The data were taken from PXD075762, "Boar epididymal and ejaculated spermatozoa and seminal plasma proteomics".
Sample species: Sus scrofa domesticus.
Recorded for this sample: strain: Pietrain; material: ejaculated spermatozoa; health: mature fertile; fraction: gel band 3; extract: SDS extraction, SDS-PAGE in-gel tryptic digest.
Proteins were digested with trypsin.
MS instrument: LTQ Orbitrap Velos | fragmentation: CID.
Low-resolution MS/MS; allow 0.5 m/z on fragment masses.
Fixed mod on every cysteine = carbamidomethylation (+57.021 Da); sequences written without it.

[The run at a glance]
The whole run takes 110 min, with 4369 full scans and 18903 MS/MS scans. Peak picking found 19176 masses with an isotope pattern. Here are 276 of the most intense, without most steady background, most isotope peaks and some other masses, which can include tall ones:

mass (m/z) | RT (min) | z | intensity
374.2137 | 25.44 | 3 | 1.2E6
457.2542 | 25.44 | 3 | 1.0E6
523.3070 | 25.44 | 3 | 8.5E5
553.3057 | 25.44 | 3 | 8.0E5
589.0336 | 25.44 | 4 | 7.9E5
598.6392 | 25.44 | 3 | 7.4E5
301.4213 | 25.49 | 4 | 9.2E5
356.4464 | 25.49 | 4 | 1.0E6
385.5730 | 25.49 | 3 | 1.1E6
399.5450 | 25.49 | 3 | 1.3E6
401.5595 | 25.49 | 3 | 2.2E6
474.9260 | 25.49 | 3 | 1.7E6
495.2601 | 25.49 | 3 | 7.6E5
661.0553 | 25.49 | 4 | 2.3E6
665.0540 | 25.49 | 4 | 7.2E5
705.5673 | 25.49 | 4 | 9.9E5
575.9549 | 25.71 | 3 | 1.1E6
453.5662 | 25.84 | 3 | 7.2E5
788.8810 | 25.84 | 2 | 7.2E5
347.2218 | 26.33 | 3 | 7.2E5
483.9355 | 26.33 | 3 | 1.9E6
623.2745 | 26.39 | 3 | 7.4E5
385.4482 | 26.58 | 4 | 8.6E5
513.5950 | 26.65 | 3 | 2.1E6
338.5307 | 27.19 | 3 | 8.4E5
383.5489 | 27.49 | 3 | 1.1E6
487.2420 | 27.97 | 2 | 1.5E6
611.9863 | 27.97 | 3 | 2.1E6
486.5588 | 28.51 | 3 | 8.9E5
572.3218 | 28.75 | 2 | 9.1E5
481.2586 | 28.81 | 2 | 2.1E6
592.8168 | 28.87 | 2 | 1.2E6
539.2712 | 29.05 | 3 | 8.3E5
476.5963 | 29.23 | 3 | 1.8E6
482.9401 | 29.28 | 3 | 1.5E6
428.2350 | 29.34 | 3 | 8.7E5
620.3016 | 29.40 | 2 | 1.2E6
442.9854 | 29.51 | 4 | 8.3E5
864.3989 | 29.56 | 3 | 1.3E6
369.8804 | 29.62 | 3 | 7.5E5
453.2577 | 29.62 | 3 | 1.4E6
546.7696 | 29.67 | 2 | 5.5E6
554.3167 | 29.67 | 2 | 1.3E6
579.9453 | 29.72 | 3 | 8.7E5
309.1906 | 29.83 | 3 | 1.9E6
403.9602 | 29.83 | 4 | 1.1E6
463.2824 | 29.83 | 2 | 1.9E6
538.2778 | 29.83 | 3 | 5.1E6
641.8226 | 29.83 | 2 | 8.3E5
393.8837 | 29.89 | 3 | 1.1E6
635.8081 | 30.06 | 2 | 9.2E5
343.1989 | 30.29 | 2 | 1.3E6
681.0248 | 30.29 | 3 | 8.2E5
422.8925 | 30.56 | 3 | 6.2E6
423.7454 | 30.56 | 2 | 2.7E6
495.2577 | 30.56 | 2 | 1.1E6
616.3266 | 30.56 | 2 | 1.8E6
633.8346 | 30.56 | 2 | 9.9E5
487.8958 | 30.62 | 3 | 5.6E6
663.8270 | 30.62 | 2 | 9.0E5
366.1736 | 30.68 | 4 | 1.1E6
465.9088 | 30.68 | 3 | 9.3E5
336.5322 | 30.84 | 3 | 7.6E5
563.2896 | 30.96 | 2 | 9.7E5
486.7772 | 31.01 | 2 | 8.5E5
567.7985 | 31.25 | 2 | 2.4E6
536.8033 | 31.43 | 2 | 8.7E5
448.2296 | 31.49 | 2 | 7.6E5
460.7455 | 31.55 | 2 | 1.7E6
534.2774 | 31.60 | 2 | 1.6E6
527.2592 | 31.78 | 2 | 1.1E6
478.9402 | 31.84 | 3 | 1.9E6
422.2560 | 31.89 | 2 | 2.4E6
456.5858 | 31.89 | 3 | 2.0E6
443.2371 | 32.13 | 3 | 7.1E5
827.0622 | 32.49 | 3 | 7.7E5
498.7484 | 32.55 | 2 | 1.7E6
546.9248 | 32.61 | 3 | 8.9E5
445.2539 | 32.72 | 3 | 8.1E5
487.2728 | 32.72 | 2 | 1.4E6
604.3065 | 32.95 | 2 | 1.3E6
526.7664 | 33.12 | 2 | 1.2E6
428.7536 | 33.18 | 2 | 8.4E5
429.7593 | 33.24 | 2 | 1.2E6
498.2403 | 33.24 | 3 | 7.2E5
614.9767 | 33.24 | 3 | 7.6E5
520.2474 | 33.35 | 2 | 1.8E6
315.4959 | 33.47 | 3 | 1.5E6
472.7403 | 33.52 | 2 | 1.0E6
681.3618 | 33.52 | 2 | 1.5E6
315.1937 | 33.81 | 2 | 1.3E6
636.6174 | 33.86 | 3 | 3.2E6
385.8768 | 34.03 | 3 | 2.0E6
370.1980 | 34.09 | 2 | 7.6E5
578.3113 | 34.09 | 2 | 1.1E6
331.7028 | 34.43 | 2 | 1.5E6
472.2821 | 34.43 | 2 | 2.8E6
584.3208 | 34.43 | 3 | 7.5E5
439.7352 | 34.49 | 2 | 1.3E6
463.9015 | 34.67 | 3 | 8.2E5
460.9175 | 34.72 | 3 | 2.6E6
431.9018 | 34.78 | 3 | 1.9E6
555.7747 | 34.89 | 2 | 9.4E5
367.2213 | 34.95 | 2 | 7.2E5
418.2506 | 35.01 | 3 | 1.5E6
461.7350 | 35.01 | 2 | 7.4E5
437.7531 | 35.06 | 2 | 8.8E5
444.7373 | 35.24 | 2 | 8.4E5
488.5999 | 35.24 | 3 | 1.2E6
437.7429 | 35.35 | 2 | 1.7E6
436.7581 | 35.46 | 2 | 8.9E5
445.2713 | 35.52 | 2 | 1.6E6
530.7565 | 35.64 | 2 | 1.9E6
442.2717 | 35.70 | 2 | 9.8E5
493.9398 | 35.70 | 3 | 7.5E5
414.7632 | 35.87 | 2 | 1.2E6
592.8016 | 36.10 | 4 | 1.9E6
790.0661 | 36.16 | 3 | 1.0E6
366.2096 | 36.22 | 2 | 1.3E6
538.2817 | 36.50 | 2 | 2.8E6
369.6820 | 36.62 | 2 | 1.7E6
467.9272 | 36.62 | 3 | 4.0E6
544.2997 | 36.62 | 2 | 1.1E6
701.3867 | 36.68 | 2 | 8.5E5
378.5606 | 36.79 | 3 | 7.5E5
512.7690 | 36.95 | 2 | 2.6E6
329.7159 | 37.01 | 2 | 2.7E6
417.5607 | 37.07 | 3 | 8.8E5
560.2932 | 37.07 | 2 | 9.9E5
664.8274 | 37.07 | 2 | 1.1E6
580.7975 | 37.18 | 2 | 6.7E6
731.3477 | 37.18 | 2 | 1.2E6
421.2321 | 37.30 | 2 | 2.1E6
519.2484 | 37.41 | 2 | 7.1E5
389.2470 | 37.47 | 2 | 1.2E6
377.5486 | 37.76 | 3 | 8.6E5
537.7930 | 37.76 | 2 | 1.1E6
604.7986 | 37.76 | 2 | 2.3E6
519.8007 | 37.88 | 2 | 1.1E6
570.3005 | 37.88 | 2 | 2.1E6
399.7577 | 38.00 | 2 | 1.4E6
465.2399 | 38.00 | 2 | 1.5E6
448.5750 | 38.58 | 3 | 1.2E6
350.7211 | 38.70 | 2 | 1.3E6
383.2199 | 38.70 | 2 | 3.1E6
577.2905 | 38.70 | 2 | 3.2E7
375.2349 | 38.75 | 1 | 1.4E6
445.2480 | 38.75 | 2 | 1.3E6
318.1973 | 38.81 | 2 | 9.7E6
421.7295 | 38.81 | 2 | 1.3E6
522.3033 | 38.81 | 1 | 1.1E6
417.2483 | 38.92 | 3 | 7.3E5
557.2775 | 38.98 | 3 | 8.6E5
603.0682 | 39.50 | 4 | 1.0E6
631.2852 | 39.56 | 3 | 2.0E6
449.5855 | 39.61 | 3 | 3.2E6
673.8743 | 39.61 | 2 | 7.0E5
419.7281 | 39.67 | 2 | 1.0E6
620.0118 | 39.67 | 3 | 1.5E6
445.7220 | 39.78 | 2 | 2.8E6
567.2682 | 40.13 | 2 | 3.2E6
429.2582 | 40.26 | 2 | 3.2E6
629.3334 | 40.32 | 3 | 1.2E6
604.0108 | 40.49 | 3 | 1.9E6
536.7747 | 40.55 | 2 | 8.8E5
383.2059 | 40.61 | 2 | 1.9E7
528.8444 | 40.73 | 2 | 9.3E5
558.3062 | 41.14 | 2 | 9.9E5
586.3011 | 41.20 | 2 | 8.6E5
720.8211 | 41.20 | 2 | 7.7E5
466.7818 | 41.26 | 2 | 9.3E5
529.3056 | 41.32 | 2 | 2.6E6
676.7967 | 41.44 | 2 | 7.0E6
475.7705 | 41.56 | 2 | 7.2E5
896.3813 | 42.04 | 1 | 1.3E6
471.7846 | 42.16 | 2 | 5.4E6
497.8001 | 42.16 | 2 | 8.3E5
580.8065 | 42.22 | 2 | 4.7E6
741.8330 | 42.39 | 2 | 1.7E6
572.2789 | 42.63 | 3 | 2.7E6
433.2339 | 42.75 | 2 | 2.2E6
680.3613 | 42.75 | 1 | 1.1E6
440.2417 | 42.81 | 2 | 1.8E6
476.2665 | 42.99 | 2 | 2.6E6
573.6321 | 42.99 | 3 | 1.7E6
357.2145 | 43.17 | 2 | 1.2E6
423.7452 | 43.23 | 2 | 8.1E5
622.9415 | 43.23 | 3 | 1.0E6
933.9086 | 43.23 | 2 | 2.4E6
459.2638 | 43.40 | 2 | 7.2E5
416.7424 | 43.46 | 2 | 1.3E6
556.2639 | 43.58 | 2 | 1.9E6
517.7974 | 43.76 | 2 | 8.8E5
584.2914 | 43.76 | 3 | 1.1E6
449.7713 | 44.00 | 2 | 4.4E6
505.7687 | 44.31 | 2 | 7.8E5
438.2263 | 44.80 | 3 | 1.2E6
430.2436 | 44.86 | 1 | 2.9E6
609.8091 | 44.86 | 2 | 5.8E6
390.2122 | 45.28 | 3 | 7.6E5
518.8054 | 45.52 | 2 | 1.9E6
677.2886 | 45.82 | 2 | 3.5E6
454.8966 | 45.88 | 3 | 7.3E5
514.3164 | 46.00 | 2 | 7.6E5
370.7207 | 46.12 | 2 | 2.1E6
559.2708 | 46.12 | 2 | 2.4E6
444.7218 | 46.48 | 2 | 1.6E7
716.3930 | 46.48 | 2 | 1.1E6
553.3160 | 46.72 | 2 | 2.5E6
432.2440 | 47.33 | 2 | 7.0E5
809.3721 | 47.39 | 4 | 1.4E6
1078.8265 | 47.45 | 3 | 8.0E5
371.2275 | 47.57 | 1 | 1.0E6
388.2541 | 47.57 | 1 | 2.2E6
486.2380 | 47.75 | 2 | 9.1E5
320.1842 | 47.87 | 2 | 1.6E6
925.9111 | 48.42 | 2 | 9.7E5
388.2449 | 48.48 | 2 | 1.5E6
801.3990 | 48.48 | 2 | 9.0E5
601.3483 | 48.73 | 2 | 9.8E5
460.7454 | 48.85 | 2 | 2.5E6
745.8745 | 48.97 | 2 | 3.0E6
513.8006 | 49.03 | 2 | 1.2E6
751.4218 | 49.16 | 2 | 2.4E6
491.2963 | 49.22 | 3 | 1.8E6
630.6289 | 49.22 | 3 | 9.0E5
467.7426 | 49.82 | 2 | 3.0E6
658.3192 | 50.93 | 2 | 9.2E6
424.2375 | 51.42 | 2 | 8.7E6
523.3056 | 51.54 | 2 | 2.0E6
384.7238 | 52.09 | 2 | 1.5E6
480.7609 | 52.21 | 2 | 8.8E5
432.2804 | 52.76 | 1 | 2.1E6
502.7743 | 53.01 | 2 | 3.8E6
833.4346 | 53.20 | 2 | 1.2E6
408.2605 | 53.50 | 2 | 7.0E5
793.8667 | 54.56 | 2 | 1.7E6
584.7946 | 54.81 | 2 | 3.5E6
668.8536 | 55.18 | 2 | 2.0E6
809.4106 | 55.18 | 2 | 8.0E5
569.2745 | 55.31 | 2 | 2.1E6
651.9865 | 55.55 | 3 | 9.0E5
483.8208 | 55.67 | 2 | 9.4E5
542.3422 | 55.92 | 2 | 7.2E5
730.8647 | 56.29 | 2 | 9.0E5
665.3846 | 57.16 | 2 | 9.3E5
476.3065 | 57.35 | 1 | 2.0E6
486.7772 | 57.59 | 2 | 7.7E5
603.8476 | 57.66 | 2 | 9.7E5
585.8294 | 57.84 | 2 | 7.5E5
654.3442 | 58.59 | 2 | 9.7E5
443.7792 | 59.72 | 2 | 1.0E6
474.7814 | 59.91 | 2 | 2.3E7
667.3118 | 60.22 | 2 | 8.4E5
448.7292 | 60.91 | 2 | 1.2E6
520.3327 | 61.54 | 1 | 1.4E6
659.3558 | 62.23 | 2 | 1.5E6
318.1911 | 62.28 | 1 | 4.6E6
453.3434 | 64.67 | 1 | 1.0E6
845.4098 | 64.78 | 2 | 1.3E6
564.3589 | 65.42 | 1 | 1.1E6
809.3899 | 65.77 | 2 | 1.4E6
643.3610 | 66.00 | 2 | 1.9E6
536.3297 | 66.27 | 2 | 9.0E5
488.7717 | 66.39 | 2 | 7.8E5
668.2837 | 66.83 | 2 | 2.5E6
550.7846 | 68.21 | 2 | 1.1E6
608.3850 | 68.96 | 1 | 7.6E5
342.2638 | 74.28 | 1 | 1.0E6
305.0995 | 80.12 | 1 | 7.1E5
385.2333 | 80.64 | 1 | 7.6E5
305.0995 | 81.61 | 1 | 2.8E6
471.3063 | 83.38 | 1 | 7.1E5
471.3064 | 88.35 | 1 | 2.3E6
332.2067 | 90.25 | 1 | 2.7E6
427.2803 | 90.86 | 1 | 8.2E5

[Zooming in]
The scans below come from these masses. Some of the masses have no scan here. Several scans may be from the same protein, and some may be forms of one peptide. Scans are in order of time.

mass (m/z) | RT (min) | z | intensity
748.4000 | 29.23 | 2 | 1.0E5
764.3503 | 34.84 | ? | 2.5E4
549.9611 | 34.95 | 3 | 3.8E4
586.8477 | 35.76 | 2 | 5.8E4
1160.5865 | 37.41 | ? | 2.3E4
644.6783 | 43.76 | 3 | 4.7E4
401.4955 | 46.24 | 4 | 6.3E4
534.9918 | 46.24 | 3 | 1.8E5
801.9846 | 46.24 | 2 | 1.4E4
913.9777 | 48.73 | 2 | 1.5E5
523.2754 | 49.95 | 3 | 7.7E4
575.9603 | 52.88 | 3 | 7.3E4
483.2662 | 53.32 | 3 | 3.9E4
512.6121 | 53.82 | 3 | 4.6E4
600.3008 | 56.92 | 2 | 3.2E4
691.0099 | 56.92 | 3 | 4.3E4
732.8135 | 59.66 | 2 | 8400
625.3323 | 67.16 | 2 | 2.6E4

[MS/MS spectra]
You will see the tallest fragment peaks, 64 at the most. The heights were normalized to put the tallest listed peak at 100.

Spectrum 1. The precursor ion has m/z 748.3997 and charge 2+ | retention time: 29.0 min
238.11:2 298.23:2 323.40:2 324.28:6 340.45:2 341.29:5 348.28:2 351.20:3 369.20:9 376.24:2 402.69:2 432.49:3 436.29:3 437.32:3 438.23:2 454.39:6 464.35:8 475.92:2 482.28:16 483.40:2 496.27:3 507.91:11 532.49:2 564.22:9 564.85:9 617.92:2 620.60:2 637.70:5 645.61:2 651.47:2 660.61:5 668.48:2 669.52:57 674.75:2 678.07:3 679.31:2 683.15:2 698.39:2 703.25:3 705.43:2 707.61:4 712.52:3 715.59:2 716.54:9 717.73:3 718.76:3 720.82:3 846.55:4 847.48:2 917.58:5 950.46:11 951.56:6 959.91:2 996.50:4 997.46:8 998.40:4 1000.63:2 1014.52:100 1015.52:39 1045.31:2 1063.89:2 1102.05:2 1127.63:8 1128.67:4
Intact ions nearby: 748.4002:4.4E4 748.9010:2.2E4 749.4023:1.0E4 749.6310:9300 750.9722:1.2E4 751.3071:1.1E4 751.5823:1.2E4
Likeliest peptide: ASPLLPANHVTM[Oxidation]TK [0.99]
From: Isoleucine--tRNA ligase, mitochondrial (IARS2, A0A480QG80)
Peak labels:
* 1014.52 = y9
* 669.52 = y12++
* 1015.52 = y9 isotope
* 482.28 = b5
* 507.91 = y9++
* 564.22 = y10++
* 369.20 = b4
* 997.46 = y9-NH3
* 1127.63 = y10
* 464.35 = b5-H2O
* 454.39 = a5
* 341.29 = a4
* 917.58 = y8
* 996.50 = y9-H2O
* 998.40 = y9-NH3 isotope
* 1128.67 = y10 isotope
* 846.55 = y7
* 496.27 = y4
* 351.20 = b4-H2O
* 1000.63 = b10
* 483.40 = b5 isotope
* 847.48 = y7 isotope

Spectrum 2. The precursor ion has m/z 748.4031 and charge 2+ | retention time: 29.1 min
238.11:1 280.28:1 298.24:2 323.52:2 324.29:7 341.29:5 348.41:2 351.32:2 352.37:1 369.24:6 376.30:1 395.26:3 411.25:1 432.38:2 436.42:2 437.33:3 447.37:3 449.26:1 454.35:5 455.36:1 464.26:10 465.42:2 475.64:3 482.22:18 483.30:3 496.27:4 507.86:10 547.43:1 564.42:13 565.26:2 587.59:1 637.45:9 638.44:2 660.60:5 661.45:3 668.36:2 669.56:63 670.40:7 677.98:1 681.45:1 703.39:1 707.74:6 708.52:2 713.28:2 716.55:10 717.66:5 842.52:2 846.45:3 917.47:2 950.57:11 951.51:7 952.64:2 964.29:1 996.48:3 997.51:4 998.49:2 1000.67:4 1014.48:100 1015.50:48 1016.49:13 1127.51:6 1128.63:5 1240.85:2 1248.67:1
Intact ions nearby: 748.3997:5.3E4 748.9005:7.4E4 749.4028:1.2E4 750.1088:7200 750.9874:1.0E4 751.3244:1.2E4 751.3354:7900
The same precursor as scan 1 and at about the same time. Recurring here: that scan's b10, y4, y7, y9, y9++, y10, y10++ and y12++.
Likeliest peptide: ASPLLPANHVTM[Oxidation]TK [0.99]
From: Isoleucine--tRNA ligase, mitochondrial (IARS2, A0A480QG80)
Peak labels:
* 1014.48 = y9
* 669.56 = y12++
* 1015.50 = y9 isotope
* 482.22 = b5
* 564.42 = y10++
* 507.86 = y9++
* 464.26 = b5-H2O
* 1127.51 = y10
* 369.24 = b4
* 1128.63 = y10 isotope
* 454.35 = a5
* 341.29 = a4
* 496.27 = y4
* 997.51 = y9-NH3
* 1000.67 = b10
* 996.48 = y9-H2O
* 483.30 = b5 isotope
* 846.45 = y7
* 395.26 = y3
* 465.42 = b5-H2O isotope
* 998.49 = y9-NH3 isotope

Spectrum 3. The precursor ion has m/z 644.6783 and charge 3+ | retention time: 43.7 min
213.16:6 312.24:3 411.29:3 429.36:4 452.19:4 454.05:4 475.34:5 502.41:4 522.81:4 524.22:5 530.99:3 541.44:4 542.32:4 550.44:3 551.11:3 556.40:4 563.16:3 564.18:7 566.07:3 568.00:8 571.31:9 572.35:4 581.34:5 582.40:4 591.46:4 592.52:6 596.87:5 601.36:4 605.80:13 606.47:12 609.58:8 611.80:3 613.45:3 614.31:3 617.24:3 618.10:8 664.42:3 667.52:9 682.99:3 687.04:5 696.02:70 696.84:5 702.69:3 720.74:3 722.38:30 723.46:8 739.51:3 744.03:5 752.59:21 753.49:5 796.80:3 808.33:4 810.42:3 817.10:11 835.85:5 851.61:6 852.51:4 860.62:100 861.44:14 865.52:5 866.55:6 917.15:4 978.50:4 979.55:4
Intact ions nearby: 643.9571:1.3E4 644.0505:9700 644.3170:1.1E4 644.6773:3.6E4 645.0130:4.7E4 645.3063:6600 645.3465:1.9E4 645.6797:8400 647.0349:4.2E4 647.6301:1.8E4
Likeliest peptide: VLSELGGKAQNLSAM[Oxidation]EIR [0.99]
From: Isoleucine--tRNA ligase, mitochondrial (IARS2, A0A480QG80)
Peak labels:
* 860.62 = y16++
* 696.02 = y13++
* 722.38 = y6
* 752.59 = y14++
* 605.80 = b12++
* 817.10 = y15++
* 667.52 = y12++
* 571.31 = a6
* 723.46 = y6 isotope
* 564.18 = y4
* 213.16 = b2
* 542.32 = b5
* 429.36 = b4
* 917.15 = y17++

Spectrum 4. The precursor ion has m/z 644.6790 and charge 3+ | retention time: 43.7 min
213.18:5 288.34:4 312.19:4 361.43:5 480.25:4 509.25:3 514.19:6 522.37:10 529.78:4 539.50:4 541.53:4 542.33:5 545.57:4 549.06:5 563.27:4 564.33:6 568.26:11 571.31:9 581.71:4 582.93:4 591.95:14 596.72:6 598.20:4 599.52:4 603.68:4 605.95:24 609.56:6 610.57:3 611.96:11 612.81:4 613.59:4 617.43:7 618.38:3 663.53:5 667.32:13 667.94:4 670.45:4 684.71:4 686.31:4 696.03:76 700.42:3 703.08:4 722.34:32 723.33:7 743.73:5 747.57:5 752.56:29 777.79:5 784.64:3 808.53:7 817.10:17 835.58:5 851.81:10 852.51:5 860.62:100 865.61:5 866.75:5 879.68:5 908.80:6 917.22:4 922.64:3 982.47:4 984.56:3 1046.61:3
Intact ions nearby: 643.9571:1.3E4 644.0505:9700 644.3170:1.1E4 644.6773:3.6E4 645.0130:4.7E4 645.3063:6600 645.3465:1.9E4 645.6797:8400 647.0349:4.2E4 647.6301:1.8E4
Same precursor as scan 3 and at about the same time. Recurring here: scan 3's y4, y6, y12++, y13++, y14++, y15++, y16++ and y17++.
Likeliest peptide: VLSELGGKAQNLSAM[Oxidation]EIR [0.99]
From: Isoleucine--tRNA ligase, mitochondrial (IARS2, A0A480QG80)
Peak labels:
* 860.62 = y16++
* 696.03 = y13++
* 722.34 = y6
* 752.56 = y14++
* 605.95 = b12++
* 817.10 = y15++
* 667.32 = y12++
* 611.96 = y17+++
* 851.81 = y16-H2O++ or y16-NH3++
* 571.31 = a6
* 723.33 = y6 isotope
* 564.33 = y4
* 835.58 = y7
* 213.18 = b2
* 542.33 = b5
* 879.68 = b17++
* 288.34 = y2
* 917.22 = y17++

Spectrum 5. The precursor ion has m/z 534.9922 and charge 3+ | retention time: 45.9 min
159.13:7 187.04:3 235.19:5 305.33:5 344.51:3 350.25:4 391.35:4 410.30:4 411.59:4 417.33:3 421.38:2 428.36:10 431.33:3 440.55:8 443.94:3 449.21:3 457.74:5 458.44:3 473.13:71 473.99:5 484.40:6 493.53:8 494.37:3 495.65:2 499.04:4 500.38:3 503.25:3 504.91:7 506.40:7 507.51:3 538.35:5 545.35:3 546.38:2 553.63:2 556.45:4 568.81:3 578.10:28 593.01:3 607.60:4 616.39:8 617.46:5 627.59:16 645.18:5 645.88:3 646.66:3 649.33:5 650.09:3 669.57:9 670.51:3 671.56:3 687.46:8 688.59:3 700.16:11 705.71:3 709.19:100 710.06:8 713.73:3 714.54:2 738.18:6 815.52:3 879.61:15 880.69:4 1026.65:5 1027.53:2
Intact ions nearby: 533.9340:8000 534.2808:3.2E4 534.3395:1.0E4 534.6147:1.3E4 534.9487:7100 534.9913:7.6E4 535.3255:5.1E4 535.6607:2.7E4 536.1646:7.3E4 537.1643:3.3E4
Likeliest peptide: SVYVKFPLLKPSPK [0.99]
From: Isoleucine--tRNA ligase, mitochondrial (IARS2, A0A480QG80)
Peak labels:
* 709.19 = y12++
* 473.13 = y12+++
* 578.10 = y10++
* 627.59 = y11++
* 879.61 = y8
* 700.16 = y12-H2O++
* 428.36 = y4
* 669.57 = y6
* 440.55 = y8++
* 159.13 = a2
* 1026.65 = y9
* 538.35 = y5-H2O
* 880.69 = y8 isotope
* 350.25 = b3
* 410.30 = y4-H2O
* 556.45 = y5
* 449.21 = b4
* 187.04 = b2
* 670.51 = y6 isotope
* 1027.53 = y9 isotope

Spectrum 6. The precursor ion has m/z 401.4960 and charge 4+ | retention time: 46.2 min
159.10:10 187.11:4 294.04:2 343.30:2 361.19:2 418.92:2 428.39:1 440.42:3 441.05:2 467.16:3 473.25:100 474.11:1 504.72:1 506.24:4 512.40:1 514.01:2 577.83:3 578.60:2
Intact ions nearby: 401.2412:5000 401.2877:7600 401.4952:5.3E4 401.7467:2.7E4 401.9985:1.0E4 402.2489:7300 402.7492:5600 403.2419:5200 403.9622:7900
The same neutral mass as scan 5, at another charge and at about the same time. The peaks in common include that scan's b2, y8++, y10++ and y12+++.
Likeliest peptide: SVYVKFPLLKPSPK [0.90]
From: Isoleucine--tRNA ligase, mitochondrial (IARS2, A0A480QG80)
Peak labels:
* 473.25 = y12+++
* 159.10 = a2
* 506.24 = y13+++
* 187.11 = b2
* 577.83 = y10++
* 440.42 = y8++
* 514.01 = y9++

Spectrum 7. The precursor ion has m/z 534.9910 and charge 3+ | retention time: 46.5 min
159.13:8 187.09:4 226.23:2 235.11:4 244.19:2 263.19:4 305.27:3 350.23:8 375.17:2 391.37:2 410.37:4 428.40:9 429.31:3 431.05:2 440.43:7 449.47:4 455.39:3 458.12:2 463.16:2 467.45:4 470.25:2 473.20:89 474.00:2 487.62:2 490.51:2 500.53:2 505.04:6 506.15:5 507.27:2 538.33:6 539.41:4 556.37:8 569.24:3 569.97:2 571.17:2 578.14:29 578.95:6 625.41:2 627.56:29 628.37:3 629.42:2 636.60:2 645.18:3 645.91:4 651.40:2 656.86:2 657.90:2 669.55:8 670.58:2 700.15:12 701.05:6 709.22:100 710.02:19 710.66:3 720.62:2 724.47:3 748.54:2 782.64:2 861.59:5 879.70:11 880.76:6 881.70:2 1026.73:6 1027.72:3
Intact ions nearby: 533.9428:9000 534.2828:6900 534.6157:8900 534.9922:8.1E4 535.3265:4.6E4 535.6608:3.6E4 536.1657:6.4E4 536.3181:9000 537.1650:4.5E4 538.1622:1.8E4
Same precursor as scan 5. The peaks in common include scan 5's y6, y8, y8++, y9, y10++, y11++, y12++ and y12+++.
Likeliest peptide: SVYVKFPLLKPSPK [0.99]
From: Isoleucine--tRNA ligase, mitochondrial (IARS2, A0A480QG80)
Peak labels:
* 709.22 = y12++
* 473.20 = y12+++
* 578.14 = y10++
* 627.56 = y11++
* 700.15 = y12-H2O++
* 879.70 = y8
* 428.40 = y4
* 159.13 = a2
* 556.37 = y5
* 350.23 = b3
* 669.55 = y6
* 440.43 = y8++
* 1026.73 = y9
* 880.76 = y8 isotope
* 187.09 = b2
* 410.37 = y4-H2O
* 449.47 = b4
* 1027.72 = y9 isotope
* 429.31 = y4 isotope
* 724.47 = b6
* 670.58 = y6 isotope
* 244.19 = y2
* 782.64 = y7
* 226.23 = y2-H2O

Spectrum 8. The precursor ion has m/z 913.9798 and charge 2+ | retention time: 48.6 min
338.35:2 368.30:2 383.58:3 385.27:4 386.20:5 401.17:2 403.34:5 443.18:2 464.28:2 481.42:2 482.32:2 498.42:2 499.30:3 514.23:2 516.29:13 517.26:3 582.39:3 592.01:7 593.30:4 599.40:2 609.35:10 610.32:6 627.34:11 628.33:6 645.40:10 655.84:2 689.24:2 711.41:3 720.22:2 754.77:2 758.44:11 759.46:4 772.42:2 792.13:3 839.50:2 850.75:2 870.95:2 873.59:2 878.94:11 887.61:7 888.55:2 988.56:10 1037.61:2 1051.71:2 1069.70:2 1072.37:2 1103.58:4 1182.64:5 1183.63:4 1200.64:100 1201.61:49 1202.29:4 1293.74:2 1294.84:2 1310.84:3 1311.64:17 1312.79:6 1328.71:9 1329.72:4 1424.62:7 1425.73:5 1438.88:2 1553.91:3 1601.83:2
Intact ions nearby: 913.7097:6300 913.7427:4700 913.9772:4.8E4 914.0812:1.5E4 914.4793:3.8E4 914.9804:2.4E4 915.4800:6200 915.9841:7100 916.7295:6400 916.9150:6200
Likeliest peptide: LLGSQQPDTELEIQQK [0.99]
From: Isoleucine--tRNA ligase, mitochondrial (IARS2, A0A480QG80)
Peak labels:
* 1200.64 = y10
* 1201.61 = y10 isotope
* 1311.64 = b12
* 516.29 = y4
* 758.44 = y6
* 627.34 = b6
* 645.40 = y5
* 609.35 = b6-H2O
* 988.56 = y8
* 1328.71 = y11
* 1424.62 = b13
* 887.61 = y7
* 1312.79 = b12 isotope
* 1425.73 = b13 isotope
* 386.20 = y3-NH3
* 403.34 = y3
* 385.27 = y3-H2O
* 1329.72 = y11 isotope
* 1103.58 = y9
* 759.46 = y6 isotope
* 517.26 = y4 isotope
* 481.42 = b5-H2O
* 1438.88 = y12-H2O
* 498.42 = y4-H2O
* 888.55 = y7 isotope
* 839.50 = b8

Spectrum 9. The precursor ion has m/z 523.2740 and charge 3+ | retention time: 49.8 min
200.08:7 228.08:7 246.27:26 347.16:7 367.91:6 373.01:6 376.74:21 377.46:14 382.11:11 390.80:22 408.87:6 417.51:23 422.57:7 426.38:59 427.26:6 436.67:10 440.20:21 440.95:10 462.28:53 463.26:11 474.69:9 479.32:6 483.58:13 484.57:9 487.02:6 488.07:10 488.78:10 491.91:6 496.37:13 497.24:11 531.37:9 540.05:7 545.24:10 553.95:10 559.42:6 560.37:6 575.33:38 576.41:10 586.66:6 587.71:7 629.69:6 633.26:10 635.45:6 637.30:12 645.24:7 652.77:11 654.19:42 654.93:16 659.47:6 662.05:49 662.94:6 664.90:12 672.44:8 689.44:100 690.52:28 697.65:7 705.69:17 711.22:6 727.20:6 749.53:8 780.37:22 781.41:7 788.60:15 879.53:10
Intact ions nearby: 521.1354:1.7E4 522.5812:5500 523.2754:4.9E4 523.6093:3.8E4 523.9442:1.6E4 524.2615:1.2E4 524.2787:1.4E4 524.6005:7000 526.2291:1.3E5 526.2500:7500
Likeliest peptide: ASKQW[Dioxidation]FVNITDVK [0.85]
From: Isoleucine--tRNA ligase, mitochondrial (IARS2, A0A480QG80)
Peak labels:
* 689.44 = y6
* 462.28 = y4
* 662.05 = b11++
* 575.33 = y5
* 690.52 = y6 isotope
* 246.27 = y2
* 390.80 = b6++
* 780.37 = b6
* 440.20 = b7++
* 705.69 = y11++
* 788.60 = y7
* 463.26 = y4 isotope
* 633.26 = b5
* 576.41 = y5 isotope
* 553.95 = b9++
* 879.53 = b7
* 672.44 = y6-NH3
* 781.41 = b6 isotope

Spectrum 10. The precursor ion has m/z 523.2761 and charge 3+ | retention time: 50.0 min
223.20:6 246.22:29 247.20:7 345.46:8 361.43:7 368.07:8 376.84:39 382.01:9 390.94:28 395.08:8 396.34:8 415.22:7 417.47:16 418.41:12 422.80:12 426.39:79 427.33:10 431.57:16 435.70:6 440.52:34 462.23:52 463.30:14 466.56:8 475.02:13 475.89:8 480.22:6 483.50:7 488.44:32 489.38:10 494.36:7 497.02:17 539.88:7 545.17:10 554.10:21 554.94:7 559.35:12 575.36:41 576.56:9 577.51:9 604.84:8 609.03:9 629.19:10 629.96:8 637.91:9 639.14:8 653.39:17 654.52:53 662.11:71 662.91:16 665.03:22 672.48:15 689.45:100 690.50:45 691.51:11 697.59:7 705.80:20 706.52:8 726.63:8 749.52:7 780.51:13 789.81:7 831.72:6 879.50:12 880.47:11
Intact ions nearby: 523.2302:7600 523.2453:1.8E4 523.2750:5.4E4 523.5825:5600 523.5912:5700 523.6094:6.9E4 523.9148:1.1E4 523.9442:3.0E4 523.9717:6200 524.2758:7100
The same precursor as scan 9 and at about the same time. Shared peaks include scan 9's b7, b7++, b9++, b11++, y2, y4, y5 and y6.
Likeliest peptide: ASKQW[Dioxidation]FVNITDVK [0.85]
From: Isoleucine--tRNA ligase, mitochondrial (IARS2, A0A480QG80)
Peak labels:
* 689.45 = y6
* 662.11 = b11++
* 462.23 = y4
* 690.50 = y6 isotope
* 575.36 = y5
* 440.52 = b7++
* 488.44 = b8-H2O++
* 246.22 = y2
* 390.94 = b6++
* 554.10 = b9++
* 463.30 = y4 isotope
* 780.51 = b6
* 879.50 = b7
* 395.08 = y7++
* 345.46 = y6++
* 415.22 = b4

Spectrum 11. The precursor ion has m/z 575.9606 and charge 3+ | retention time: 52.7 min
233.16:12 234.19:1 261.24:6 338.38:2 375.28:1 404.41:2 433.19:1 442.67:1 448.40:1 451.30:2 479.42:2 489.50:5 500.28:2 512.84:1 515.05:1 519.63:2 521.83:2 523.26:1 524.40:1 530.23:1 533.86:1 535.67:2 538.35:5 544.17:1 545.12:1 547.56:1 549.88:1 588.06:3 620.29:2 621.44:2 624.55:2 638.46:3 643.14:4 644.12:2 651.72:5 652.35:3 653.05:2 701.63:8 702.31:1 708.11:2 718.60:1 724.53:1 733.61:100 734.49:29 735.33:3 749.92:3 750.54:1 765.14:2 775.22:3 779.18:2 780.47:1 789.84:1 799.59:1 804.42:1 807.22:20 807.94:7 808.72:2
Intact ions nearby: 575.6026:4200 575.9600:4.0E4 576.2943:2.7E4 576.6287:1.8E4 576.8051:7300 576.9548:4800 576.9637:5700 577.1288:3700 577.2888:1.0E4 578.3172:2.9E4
Likeliest peptide: IFYQM[Oxidation]YDKGLIYR [0.99]
From: Isoleucine--tRNA ligase, mitochondrial (IARS2, A0A480QG80)
Peak labels:
* 733.61 = y11++
* 807.22 = y12++
* 233.16 = a2
* 261.24 = b2
* 638.46 = b10++
* 588.06 = y9++
* 621.44 = y5
* 451.30 = y3
* 338.38 = y2

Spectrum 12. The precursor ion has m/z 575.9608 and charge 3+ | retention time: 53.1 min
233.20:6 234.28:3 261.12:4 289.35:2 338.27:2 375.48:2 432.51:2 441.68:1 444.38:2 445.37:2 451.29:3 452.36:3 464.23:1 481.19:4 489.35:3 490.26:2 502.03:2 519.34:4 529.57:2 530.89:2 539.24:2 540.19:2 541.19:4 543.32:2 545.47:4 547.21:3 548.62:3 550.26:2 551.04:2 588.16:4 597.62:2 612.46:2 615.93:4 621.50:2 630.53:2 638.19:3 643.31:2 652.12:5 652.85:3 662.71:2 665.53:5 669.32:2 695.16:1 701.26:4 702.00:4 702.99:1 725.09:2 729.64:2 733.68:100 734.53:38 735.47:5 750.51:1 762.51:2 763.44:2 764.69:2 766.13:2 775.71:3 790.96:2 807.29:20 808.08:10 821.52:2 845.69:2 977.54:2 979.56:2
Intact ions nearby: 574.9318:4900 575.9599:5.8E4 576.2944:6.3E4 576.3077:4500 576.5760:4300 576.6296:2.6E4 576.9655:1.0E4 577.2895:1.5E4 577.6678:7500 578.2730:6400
The same precursor as scan 11 and at about the same time. Shared peaks include scan 11's b2, y3, y11++ and y12++.
Likeliest peptide: IFYQM[Oxidation]YDKGLIYR [0.99]
From: Isoleucine--tRNA ligase, mitochondrial (IARS2, A0A480QG80)
Peak labels:
* 733.68 = y11++
* 807.29 = y12++
* 233.20 = a2
* 652.12 = y10++
* 261.12 = b2
* 451.29 = y3
* 375.48 = y6++
* 977.54 = b7

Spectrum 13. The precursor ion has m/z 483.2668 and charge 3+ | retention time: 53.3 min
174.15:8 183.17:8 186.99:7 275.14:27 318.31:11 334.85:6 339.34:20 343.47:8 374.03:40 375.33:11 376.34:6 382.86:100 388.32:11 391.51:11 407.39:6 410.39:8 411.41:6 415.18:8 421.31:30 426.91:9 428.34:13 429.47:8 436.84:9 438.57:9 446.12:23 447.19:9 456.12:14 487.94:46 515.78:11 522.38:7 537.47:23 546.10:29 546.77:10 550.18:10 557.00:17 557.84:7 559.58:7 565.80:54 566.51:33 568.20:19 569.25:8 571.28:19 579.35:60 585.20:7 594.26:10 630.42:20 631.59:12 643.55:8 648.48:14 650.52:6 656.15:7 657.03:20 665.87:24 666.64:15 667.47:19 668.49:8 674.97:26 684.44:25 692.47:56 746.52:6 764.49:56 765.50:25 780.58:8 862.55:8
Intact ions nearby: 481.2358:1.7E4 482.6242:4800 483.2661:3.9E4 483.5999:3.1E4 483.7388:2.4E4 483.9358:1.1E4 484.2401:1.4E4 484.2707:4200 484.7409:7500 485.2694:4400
Likeliest peptide: VW[Dioxidation]GVPIPVFHHK [0.90]
From: Isoleucine--tRNA ligase, mitochondrial (IARS2, A0A480QG80)
Peak labels:
* 382.86 = y6++
* 764.49 = y6
* 565.80 = y10++
* 487.94 = y8++
* 421.31 = y3
* 674.97 = y11++
* 684.44 = b6
* 765.50 = y6 isotope
* 537.47 = y9++
* 571.28 = b5
* 667.47 = y5
* 318.31 = b2
* 391.51 = b7++
* 375.33 = b3
* 668.49 = y5 isotope
* 862.55 = b8-H2O

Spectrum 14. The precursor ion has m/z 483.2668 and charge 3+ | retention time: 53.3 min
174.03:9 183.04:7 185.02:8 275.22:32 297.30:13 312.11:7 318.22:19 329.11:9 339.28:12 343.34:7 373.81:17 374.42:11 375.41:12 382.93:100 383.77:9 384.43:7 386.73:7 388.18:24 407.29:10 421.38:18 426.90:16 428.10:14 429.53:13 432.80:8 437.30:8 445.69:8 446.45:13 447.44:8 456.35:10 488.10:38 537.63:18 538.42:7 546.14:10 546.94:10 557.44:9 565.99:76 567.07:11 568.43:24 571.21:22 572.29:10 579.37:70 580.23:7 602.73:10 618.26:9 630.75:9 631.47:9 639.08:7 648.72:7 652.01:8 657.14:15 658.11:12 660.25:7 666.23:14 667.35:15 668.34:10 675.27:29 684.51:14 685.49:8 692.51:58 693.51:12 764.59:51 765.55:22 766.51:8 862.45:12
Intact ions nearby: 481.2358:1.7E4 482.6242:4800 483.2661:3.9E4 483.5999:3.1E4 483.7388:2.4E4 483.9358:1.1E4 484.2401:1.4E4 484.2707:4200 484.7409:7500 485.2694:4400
The same precursor as scan 13 and at about the same time. The peaks in common include scan 13's y3, y5, y6, y6++, y8++, y9++, y10++ and y11++.
Likeliest peptide: VW[Dioxidation]GVPIPVFHHK [0.90]
From: Isoleucine--tRNA ligase, mitochondrial (IARS2, A0A480QG80)
Peak labels:
* 382.93 = y6++
* 565.99 = y10++
* 764.59 = y6
* 488.10 = y8++
* 675.27 = y11++
* 568.43 = y4
* 765.55 = y6 isotope
* 318.22 = b2
* 421.38 = y3
* 537.63 = y9++
* 667.35 = y5
* 684.51 = b6
* 375.41 = b3
* 456.35 = b4-H2O
* 685.49 = b6 isotope

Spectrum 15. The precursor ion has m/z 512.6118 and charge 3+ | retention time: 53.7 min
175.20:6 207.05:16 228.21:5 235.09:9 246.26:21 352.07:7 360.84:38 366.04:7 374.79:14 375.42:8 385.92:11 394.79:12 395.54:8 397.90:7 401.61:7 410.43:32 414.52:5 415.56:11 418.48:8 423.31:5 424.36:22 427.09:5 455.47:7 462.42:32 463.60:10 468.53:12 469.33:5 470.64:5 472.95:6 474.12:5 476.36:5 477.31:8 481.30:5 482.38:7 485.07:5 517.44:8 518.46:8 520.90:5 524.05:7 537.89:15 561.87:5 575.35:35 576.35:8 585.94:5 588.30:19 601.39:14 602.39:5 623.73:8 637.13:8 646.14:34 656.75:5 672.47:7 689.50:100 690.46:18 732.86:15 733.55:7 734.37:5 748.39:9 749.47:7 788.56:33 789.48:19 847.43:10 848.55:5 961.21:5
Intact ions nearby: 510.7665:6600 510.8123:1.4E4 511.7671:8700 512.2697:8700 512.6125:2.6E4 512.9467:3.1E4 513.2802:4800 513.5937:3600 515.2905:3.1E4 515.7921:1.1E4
Against scan 9, the neutral mass is about 31.99 Da lighter. The peaks in common include that scan's y2, y4, y5 and y7. Moved by the same mass, divided by the ion's charge: scan 9's b5 to 601.39, b6 to 748.39, b6++ to 374.79, b7 to 847.43, b7++ to 424.36.
Likeliest peptide: ASKQWFVNITDVK [0.99]
From: Isoleucine--tRNA ligase, mitochondrial (IARS2, A0A480QG80)
Peak labels:
* 689.50 = y6 or y11++
* 575.35 = y5
* 646.14 = b11++
* 788.56 = y7
* 462.42 = y4
* 424.36 = b7++
* 246.26 = y2
* 588.30 = b10++
* 789.48 = y7 isotope
* 732.86 = y12++
* 537.89 = b9++
* 374.79 = b6++
* 601.39 = b5
* 468.53 = y8++
* 394.79 = y7++
* 415.56 = b7-H2O++ or b4
* 385.92 = y7-H2O++
* 847.43 = b7
* 463.60 = y4 isotope
* 748.39 = b6
* 637.13 = b11-H2O++
* 576.35 = y5 isotope
* 228.21 = y2-H2O
* 602.39 = b5 isotope
* 848.55 = b7 isotope
* 481.30 = b8++

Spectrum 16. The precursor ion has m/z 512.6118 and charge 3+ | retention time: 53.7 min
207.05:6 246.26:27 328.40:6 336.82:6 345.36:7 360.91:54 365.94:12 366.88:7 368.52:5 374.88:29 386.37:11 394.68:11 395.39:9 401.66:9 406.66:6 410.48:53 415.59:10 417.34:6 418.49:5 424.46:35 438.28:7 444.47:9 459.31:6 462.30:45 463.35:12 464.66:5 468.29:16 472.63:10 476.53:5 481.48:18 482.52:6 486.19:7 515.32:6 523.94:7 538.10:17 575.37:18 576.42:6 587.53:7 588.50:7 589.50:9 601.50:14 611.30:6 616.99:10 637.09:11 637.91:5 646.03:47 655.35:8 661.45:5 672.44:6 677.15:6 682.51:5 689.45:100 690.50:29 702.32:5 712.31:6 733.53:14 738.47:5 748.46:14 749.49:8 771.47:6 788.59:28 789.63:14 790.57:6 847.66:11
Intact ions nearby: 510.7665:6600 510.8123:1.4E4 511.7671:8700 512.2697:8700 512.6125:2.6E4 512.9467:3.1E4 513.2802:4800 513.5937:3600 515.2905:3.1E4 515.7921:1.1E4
Same precursor as scan 15 and at about the same time. Recurring here: that scan's b9++, b11++, y2, y4, y5, y7, y7++ and y8++.
Likeliest peptide: ASKQWFVNITDVK [0.99]
From: Isoleucine--tRNA ligase, mitochondrial (IARS2, A0A480QG80)
Peak labels:
* 689.45 = y6 or y11++
* 646.03 = b11++
* 462.30 = y4
* 424.46 = b7++
* 374.88 = b6++
* 788.59 = y7
* 246.26 = y2
* 481.48 = b8++
* 575.37 = y5
* 538.10 = b9++
* 468.29 = y8++
* 748.46 = b6
* 789.63 = y7 isotope
* 601.50 = b5
* 365.94 = b6-H2O++
* 463.35 = y4 isotope
* 394.68 = y7++
* 847.66 = b7
* 637.09 = b11-H2O++
* 749.49 = b6 isotope
* 345.36 = y6++
* 576.42 = y5 isotope

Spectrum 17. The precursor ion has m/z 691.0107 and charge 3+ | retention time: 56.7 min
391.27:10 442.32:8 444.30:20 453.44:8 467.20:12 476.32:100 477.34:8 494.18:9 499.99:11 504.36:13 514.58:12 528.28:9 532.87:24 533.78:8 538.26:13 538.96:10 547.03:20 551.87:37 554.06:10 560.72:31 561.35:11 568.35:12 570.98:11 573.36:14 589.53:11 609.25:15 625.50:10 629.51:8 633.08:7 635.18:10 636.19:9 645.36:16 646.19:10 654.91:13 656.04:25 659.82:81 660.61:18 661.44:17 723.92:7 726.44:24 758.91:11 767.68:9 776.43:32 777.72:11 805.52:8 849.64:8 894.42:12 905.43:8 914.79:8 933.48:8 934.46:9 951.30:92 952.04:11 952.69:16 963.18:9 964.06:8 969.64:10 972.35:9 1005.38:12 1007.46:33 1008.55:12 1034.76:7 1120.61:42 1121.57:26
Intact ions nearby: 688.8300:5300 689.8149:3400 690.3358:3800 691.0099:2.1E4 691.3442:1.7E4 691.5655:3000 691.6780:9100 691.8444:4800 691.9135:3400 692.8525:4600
Likeliest peptide: N[Deamidated]GSYRDTVLLPQTSFPM[Oxidation]K [0.80]; alternatively N[Deamidated]GSYRDTVLLPQTSFP[Oxidation]MK [0.10]
Same sequence; the site is what is uncertain.
From: Isoleucine--tRNA ligase, mitochondrial (IARS2, A0A480QG80)
Peak labels under the best match:
* 476.32 = y8++
* 951.30 = y8
* 1120.61 = b10
* 551.87 = b10-H2O++
* 1007.46 = b9
* 560.72 = b10++
* 1121.57 = b10 isotope
* 532.87 = y9++
* 726.44 = y6
* 609.25 = b11++
* 538.26 = y4
* 504.36 = b9++
* 1008.55 = b9 isotope
* 894.42 = b8
* 589.53 = y10++
* 391.27 = y3
* 625.50 = y5
* 767.68 = b14++
* 963.18 = b17++
* 934.46 = y8-NH3
* 933.48 = y8-H2O
* 723.92 = b13++

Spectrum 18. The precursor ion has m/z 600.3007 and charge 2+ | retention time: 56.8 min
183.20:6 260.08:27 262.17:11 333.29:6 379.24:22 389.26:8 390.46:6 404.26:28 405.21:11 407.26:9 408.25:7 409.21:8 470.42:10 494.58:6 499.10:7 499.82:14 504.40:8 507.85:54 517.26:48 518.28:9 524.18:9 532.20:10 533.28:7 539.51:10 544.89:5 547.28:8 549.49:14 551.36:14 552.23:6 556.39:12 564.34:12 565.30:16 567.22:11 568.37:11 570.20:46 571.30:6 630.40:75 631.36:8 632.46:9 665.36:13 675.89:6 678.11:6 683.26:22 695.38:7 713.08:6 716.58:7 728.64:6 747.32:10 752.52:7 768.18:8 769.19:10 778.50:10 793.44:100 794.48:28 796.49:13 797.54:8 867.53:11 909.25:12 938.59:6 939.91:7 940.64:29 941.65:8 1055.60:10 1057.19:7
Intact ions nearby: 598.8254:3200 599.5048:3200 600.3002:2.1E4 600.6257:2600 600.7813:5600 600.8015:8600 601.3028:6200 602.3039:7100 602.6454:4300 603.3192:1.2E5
Likeliest peptide: SGDFYILAADK [0.99]
From: Isoleucine--tRNA ligase, mitochondrial (IARS2, A0A480QG80)
Peak labels:
* 793.44 = y7
* 630.40 = y6
* 517.26 = y5
* 570.20 = b5
* 940.64 = y8
* 794.48 = y7 isotope
* 404.26 = y4
* 260.08 = b3
* 379.24 = a4
* 683.26 = b6
* 665.36 = b6-H2O
* 796.49 = b7
* 262.17 = y2
* 867.53 = b8
* 1055.60 = y9
* 407.26 = b4
* 518.28 = y5 isotope
* 797.54 = b7 isotope
* 389.26 = b4-H2O
* 941.65 = y8 isotope
* 631.36 = y6 isotope
* 333.29 = y3
* 571.30 = b5 isotope
* 938.59 = b9

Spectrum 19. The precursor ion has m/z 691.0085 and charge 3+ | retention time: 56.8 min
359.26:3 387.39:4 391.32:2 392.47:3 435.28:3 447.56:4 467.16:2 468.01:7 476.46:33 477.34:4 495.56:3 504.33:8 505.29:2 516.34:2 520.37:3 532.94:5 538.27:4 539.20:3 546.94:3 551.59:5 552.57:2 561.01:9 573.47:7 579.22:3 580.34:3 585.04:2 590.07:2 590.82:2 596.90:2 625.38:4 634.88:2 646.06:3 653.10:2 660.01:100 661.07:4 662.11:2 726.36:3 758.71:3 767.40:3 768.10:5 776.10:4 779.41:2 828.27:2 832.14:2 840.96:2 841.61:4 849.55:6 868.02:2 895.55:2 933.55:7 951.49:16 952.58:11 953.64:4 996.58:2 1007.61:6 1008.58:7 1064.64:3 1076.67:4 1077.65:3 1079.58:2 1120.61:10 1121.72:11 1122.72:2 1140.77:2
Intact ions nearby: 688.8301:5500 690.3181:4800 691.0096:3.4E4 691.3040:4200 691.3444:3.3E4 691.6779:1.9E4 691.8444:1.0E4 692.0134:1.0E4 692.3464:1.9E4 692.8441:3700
Likeliest peptide: N[Deamidated]GSYRDTVLLPQTSFPM[Oxidation]K [0.75]; alternatively N[Deamidated]GSYRDTVLLPQTSFP[Oxidation]MK [0.05]
Same sequence; the site is what is uncertain.
From: Isoleucine--tRNA ligase, mitochondrial (IARS2, A0A480QG80)
Peak labels under the best match:
* 476.46 = y8++
* 951.49 = y8
* 952.58 = y8 isotope
* 1120.61 = b10
* 561.01 = b10++
* 504.33 = b9++
* 1007.61 = b9
* 532.94 = y9++
* 625.38 = y5
* 538.27 = y4
* 1064.64 = y9
* 726.36 = y6
* 579.22 = b5
* 391.32 = y3

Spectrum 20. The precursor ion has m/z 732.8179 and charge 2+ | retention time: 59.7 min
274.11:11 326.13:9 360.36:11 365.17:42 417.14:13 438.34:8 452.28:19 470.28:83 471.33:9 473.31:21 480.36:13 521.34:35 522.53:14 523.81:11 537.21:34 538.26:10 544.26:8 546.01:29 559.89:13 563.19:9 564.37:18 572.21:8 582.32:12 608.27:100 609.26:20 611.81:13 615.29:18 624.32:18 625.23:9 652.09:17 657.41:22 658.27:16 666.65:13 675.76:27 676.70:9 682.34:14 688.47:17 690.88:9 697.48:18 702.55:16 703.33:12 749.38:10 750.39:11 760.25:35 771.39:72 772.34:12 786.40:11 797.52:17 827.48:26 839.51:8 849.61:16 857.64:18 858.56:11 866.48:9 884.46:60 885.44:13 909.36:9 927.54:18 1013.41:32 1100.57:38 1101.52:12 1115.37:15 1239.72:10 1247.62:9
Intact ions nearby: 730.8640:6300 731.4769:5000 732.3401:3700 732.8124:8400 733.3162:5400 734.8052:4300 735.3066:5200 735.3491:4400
Likeliest peptide: CGFSELYSW[Dioxidation]QR [0.85]
From: Isoleucine--tRNA ligase, mitochondrial (IARS2, A0A480QG80)
Peak labels:
* 608.27 = y4
* 771.39 = y5
* 884.46 = y6
* 365.17 = b3
* 1100.57 = y8
* 521.34 = y3
* 1013.41 = y7
* 609.26 = y4 isotope
* 452.28 = b4
* 624.32 = y9++
* 522.53 = y3 isotope
* 885.44 = y6 isotope
* 1101.52 = y8 isotope
* 772.34 = y5 isotope
* 866.48 = y6-H2O
* 563.19 = b5-H2O
* 1247.62 = y9
* 839.51 = b7-H2O

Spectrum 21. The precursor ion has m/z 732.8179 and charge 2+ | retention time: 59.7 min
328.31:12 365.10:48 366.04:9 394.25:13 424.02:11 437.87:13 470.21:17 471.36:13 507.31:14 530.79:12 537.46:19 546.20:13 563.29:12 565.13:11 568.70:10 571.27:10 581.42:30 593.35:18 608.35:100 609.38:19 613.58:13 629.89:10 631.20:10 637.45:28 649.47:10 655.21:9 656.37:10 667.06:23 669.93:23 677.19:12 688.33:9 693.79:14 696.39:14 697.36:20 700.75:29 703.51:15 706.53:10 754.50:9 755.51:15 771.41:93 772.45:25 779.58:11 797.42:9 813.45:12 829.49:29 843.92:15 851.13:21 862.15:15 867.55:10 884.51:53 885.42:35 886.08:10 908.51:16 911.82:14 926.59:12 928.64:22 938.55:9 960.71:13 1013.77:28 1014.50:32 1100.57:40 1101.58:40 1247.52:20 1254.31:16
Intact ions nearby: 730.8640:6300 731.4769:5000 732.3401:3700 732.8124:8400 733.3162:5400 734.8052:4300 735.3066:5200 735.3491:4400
The same precursor as scan 20 and at about the same time. Recurring here: scan 20's b3, y4, y5, y6, y8 and y9.
Likeliest peptide: CGFSELYSW[Dioxidation]QR [0.85]
From: Isoleucine--tRNA ligase, mitochondrial (IARS2, A0A480QG80)
Peak labels:
* 608.35 = y4
* 771.41 = y5
* 884.51 = y6
* 365.10 = b3
* 1100.57 = y8
* 885.42 = y6 isotope
* 581.42 = b5
* 772.45 = y5 isotope
* 1247.52 = y9
* 609.38 = y4 isotope
* 507.31 = y7++
* 563.29 = b5-H2O
* 366.04 = b3 isotope

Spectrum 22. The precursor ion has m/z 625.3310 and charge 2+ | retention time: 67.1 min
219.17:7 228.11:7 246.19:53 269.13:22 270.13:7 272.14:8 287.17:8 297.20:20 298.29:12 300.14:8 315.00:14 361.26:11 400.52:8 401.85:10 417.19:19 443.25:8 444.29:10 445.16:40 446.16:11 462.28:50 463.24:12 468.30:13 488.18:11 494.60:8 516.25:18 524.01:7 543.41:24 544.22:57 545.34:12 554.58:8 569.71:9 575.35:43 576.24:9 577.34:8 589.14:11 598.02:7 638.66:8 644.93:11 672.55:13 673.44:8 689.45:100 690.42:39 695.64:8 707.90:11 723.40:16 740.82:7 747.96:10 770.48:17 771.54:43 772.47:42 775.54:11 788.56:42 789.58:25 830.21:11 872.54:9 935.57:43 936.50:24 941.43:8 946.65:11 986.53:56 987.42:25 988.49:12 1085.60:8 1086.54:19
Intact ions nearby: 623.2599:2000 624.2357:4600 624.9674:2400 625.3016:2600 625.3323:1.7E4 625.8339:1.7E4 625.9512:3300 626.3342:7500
Against scan 15, the neutral mass is about 286.17 Da lighter. Shared peaks include that scan's y2, y5, y7 and y8++.
Likeliest peptide: QWFVNITDVK [0.99]
From: Isoleucine--tRNA ligase, mitochondrial (IARS2, A0A480QG80)
Peak labels:
* 689.45 = y6
* 544.22 = b4-NH3
* 986.53 = b8-H2O
* 246.19 = y2
* 462.28 = y4 or b3
* 575.35 = y5
* 935.57 = y8
* 788.56 = y7
* 445.16 = b3-NH3
* 690.42 = y6 isotope
* 789.58 = y7 isotope
* 987.42 = b8-H2O isotope
* 936.50 = y8 isotope
* 543.41 = b4-H2O
* 297.20 = b2-H2O
* 1086.54 = b9-NH3
* 770.48 = b6-H2O or y7-H2O
* 468.30 = y8++
* 545.34 = b4-NH3 isotope
* 361.26 = y3
* 446.16 = b3-NH3 isotope
* 444.29 = b3-H2O or y4-H2O
* 576.24 = y5 isotope
* 872.54 = b7-NH3
* 1085.60 = b9-H2O
* 287.17 = a2

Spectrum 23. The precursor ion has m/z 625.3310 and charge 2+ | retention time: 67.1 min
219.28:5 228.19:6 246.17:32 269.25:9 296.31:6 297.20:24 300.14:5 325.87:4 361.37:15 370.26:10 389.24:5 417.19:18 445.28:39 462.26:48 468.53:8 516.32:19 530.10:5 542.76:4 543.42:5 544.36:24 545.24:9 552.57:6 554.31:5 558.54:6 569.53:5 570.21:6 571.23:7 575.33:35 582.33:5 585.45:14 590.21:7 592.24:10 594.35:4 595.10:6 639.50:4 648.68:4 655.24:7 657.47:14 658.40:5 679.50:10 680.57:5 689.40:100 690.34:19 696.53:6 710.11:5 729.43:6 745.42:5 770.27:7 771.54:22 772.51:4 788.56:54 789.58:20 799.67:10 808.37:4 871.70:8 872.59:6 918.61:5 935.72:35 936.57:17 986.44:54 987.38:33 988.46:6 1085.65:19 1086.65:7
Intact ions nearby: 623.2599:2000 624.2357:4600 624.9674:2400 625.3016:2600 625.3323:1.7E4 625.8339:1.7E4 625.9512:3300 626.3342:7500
The same precursor as scan 22 and at about the same time. The peaks in common include that scan's y2, y3, y5, y6, y7, y8 and y8++.
Likeliest peptide: QWFVNITDVK [0.99]
From: Isoleucine--tRNA ligase, mitochondrial (IARS2, A0A480QG80)
Peak labels:
* 689.40 = y6
* 986.44 = b8-H2O
* 788.56 = y7
* 462.26 = y4 or b3
* 445.28 = b3-NH3 or y4-NH3
* 575.33 = y5
* 935.72 = y8
* 987.38 = b8-H2O isotope
* 246.17 = y2
* 297.20 = b2-H2O
* 544.36 = b4-NH3
* 771.54 = y7-NH3 or b6-NH3
* 789.58 = y7 isotope
* 690.34 = y6 isotope
* 1085.65 = b9-H2O
* 936.57 = y8 isotope
* 361.37 = y3
* 657.47 = b5-H2O
* 545.24 = b4-NH3 isotope
* 468.53 = y8++
* 228.19 = y2-H2O
* 543.42 = b4-H2O
* 918.61 = y8-NH3

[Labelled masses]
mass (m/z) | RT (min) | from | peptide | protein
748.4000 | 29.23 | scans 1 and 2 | ASPLLPANHVTM[Oxidation]TK | IARS2
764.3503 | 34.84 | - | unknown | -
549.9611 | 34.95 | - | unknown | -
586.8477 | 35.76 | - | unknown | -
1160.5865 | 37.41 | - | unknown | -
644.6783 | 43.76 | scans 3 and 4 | VLSELGGKAQNLSAM[Oxidation]EIR | IARS2
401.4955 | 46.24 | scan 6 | SVYVKFPLLKPSPK | IARS2
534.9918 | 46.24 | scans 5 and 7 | SVYVKFPLLKPSPK | IARS2
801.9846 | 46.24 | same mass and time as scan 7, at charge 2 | SVYVKFPLLKPSPK | IARS2
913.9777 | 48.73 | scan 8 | LLGSQQPDTELEIQQK | IARS2
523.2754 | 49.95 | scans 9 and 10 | ASKQW[Dioxidation]FVNITDVK | IARS2
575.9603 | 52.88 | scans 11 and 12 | IFYQM[Oxidation]YDKGLIYR | IARS2
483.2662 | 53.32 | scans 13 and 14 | VW[Dioxidation]GVPIPVFHHK | IARS2
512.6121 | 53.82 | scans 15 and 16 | ASKQWFVNITDVK | IARS2
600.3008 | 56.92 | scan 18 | SGDFYILAADK | IARS2
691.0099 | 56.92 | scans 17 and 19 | N[Deamidated]GSYRDTVLLPQTSFPM[Oxidation]K (site uncertain) | IARS2
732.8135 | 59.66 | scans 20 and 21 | CGFSELYSW[Dioxidation]QR | IARS2
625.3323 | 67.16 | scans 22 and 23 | QWFVNITDVK | IARS2

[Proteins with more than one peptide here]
- Scans 1, 2, 3, 4, 5, 6, 7, 8, 9, 10, 11, 12, 13, 14, 15, 16, 17, 18, 19, 20, 21, 22 and 23: 11 peptides of Isoleucine--tRNA ligase, mitochondrial (IARS2, A0A480QG80). These scans cover residues 57-101, 164-181, 226-238, 268-281, 326-336, 373-386, 477-489 and 527-538 of its 1012 residues.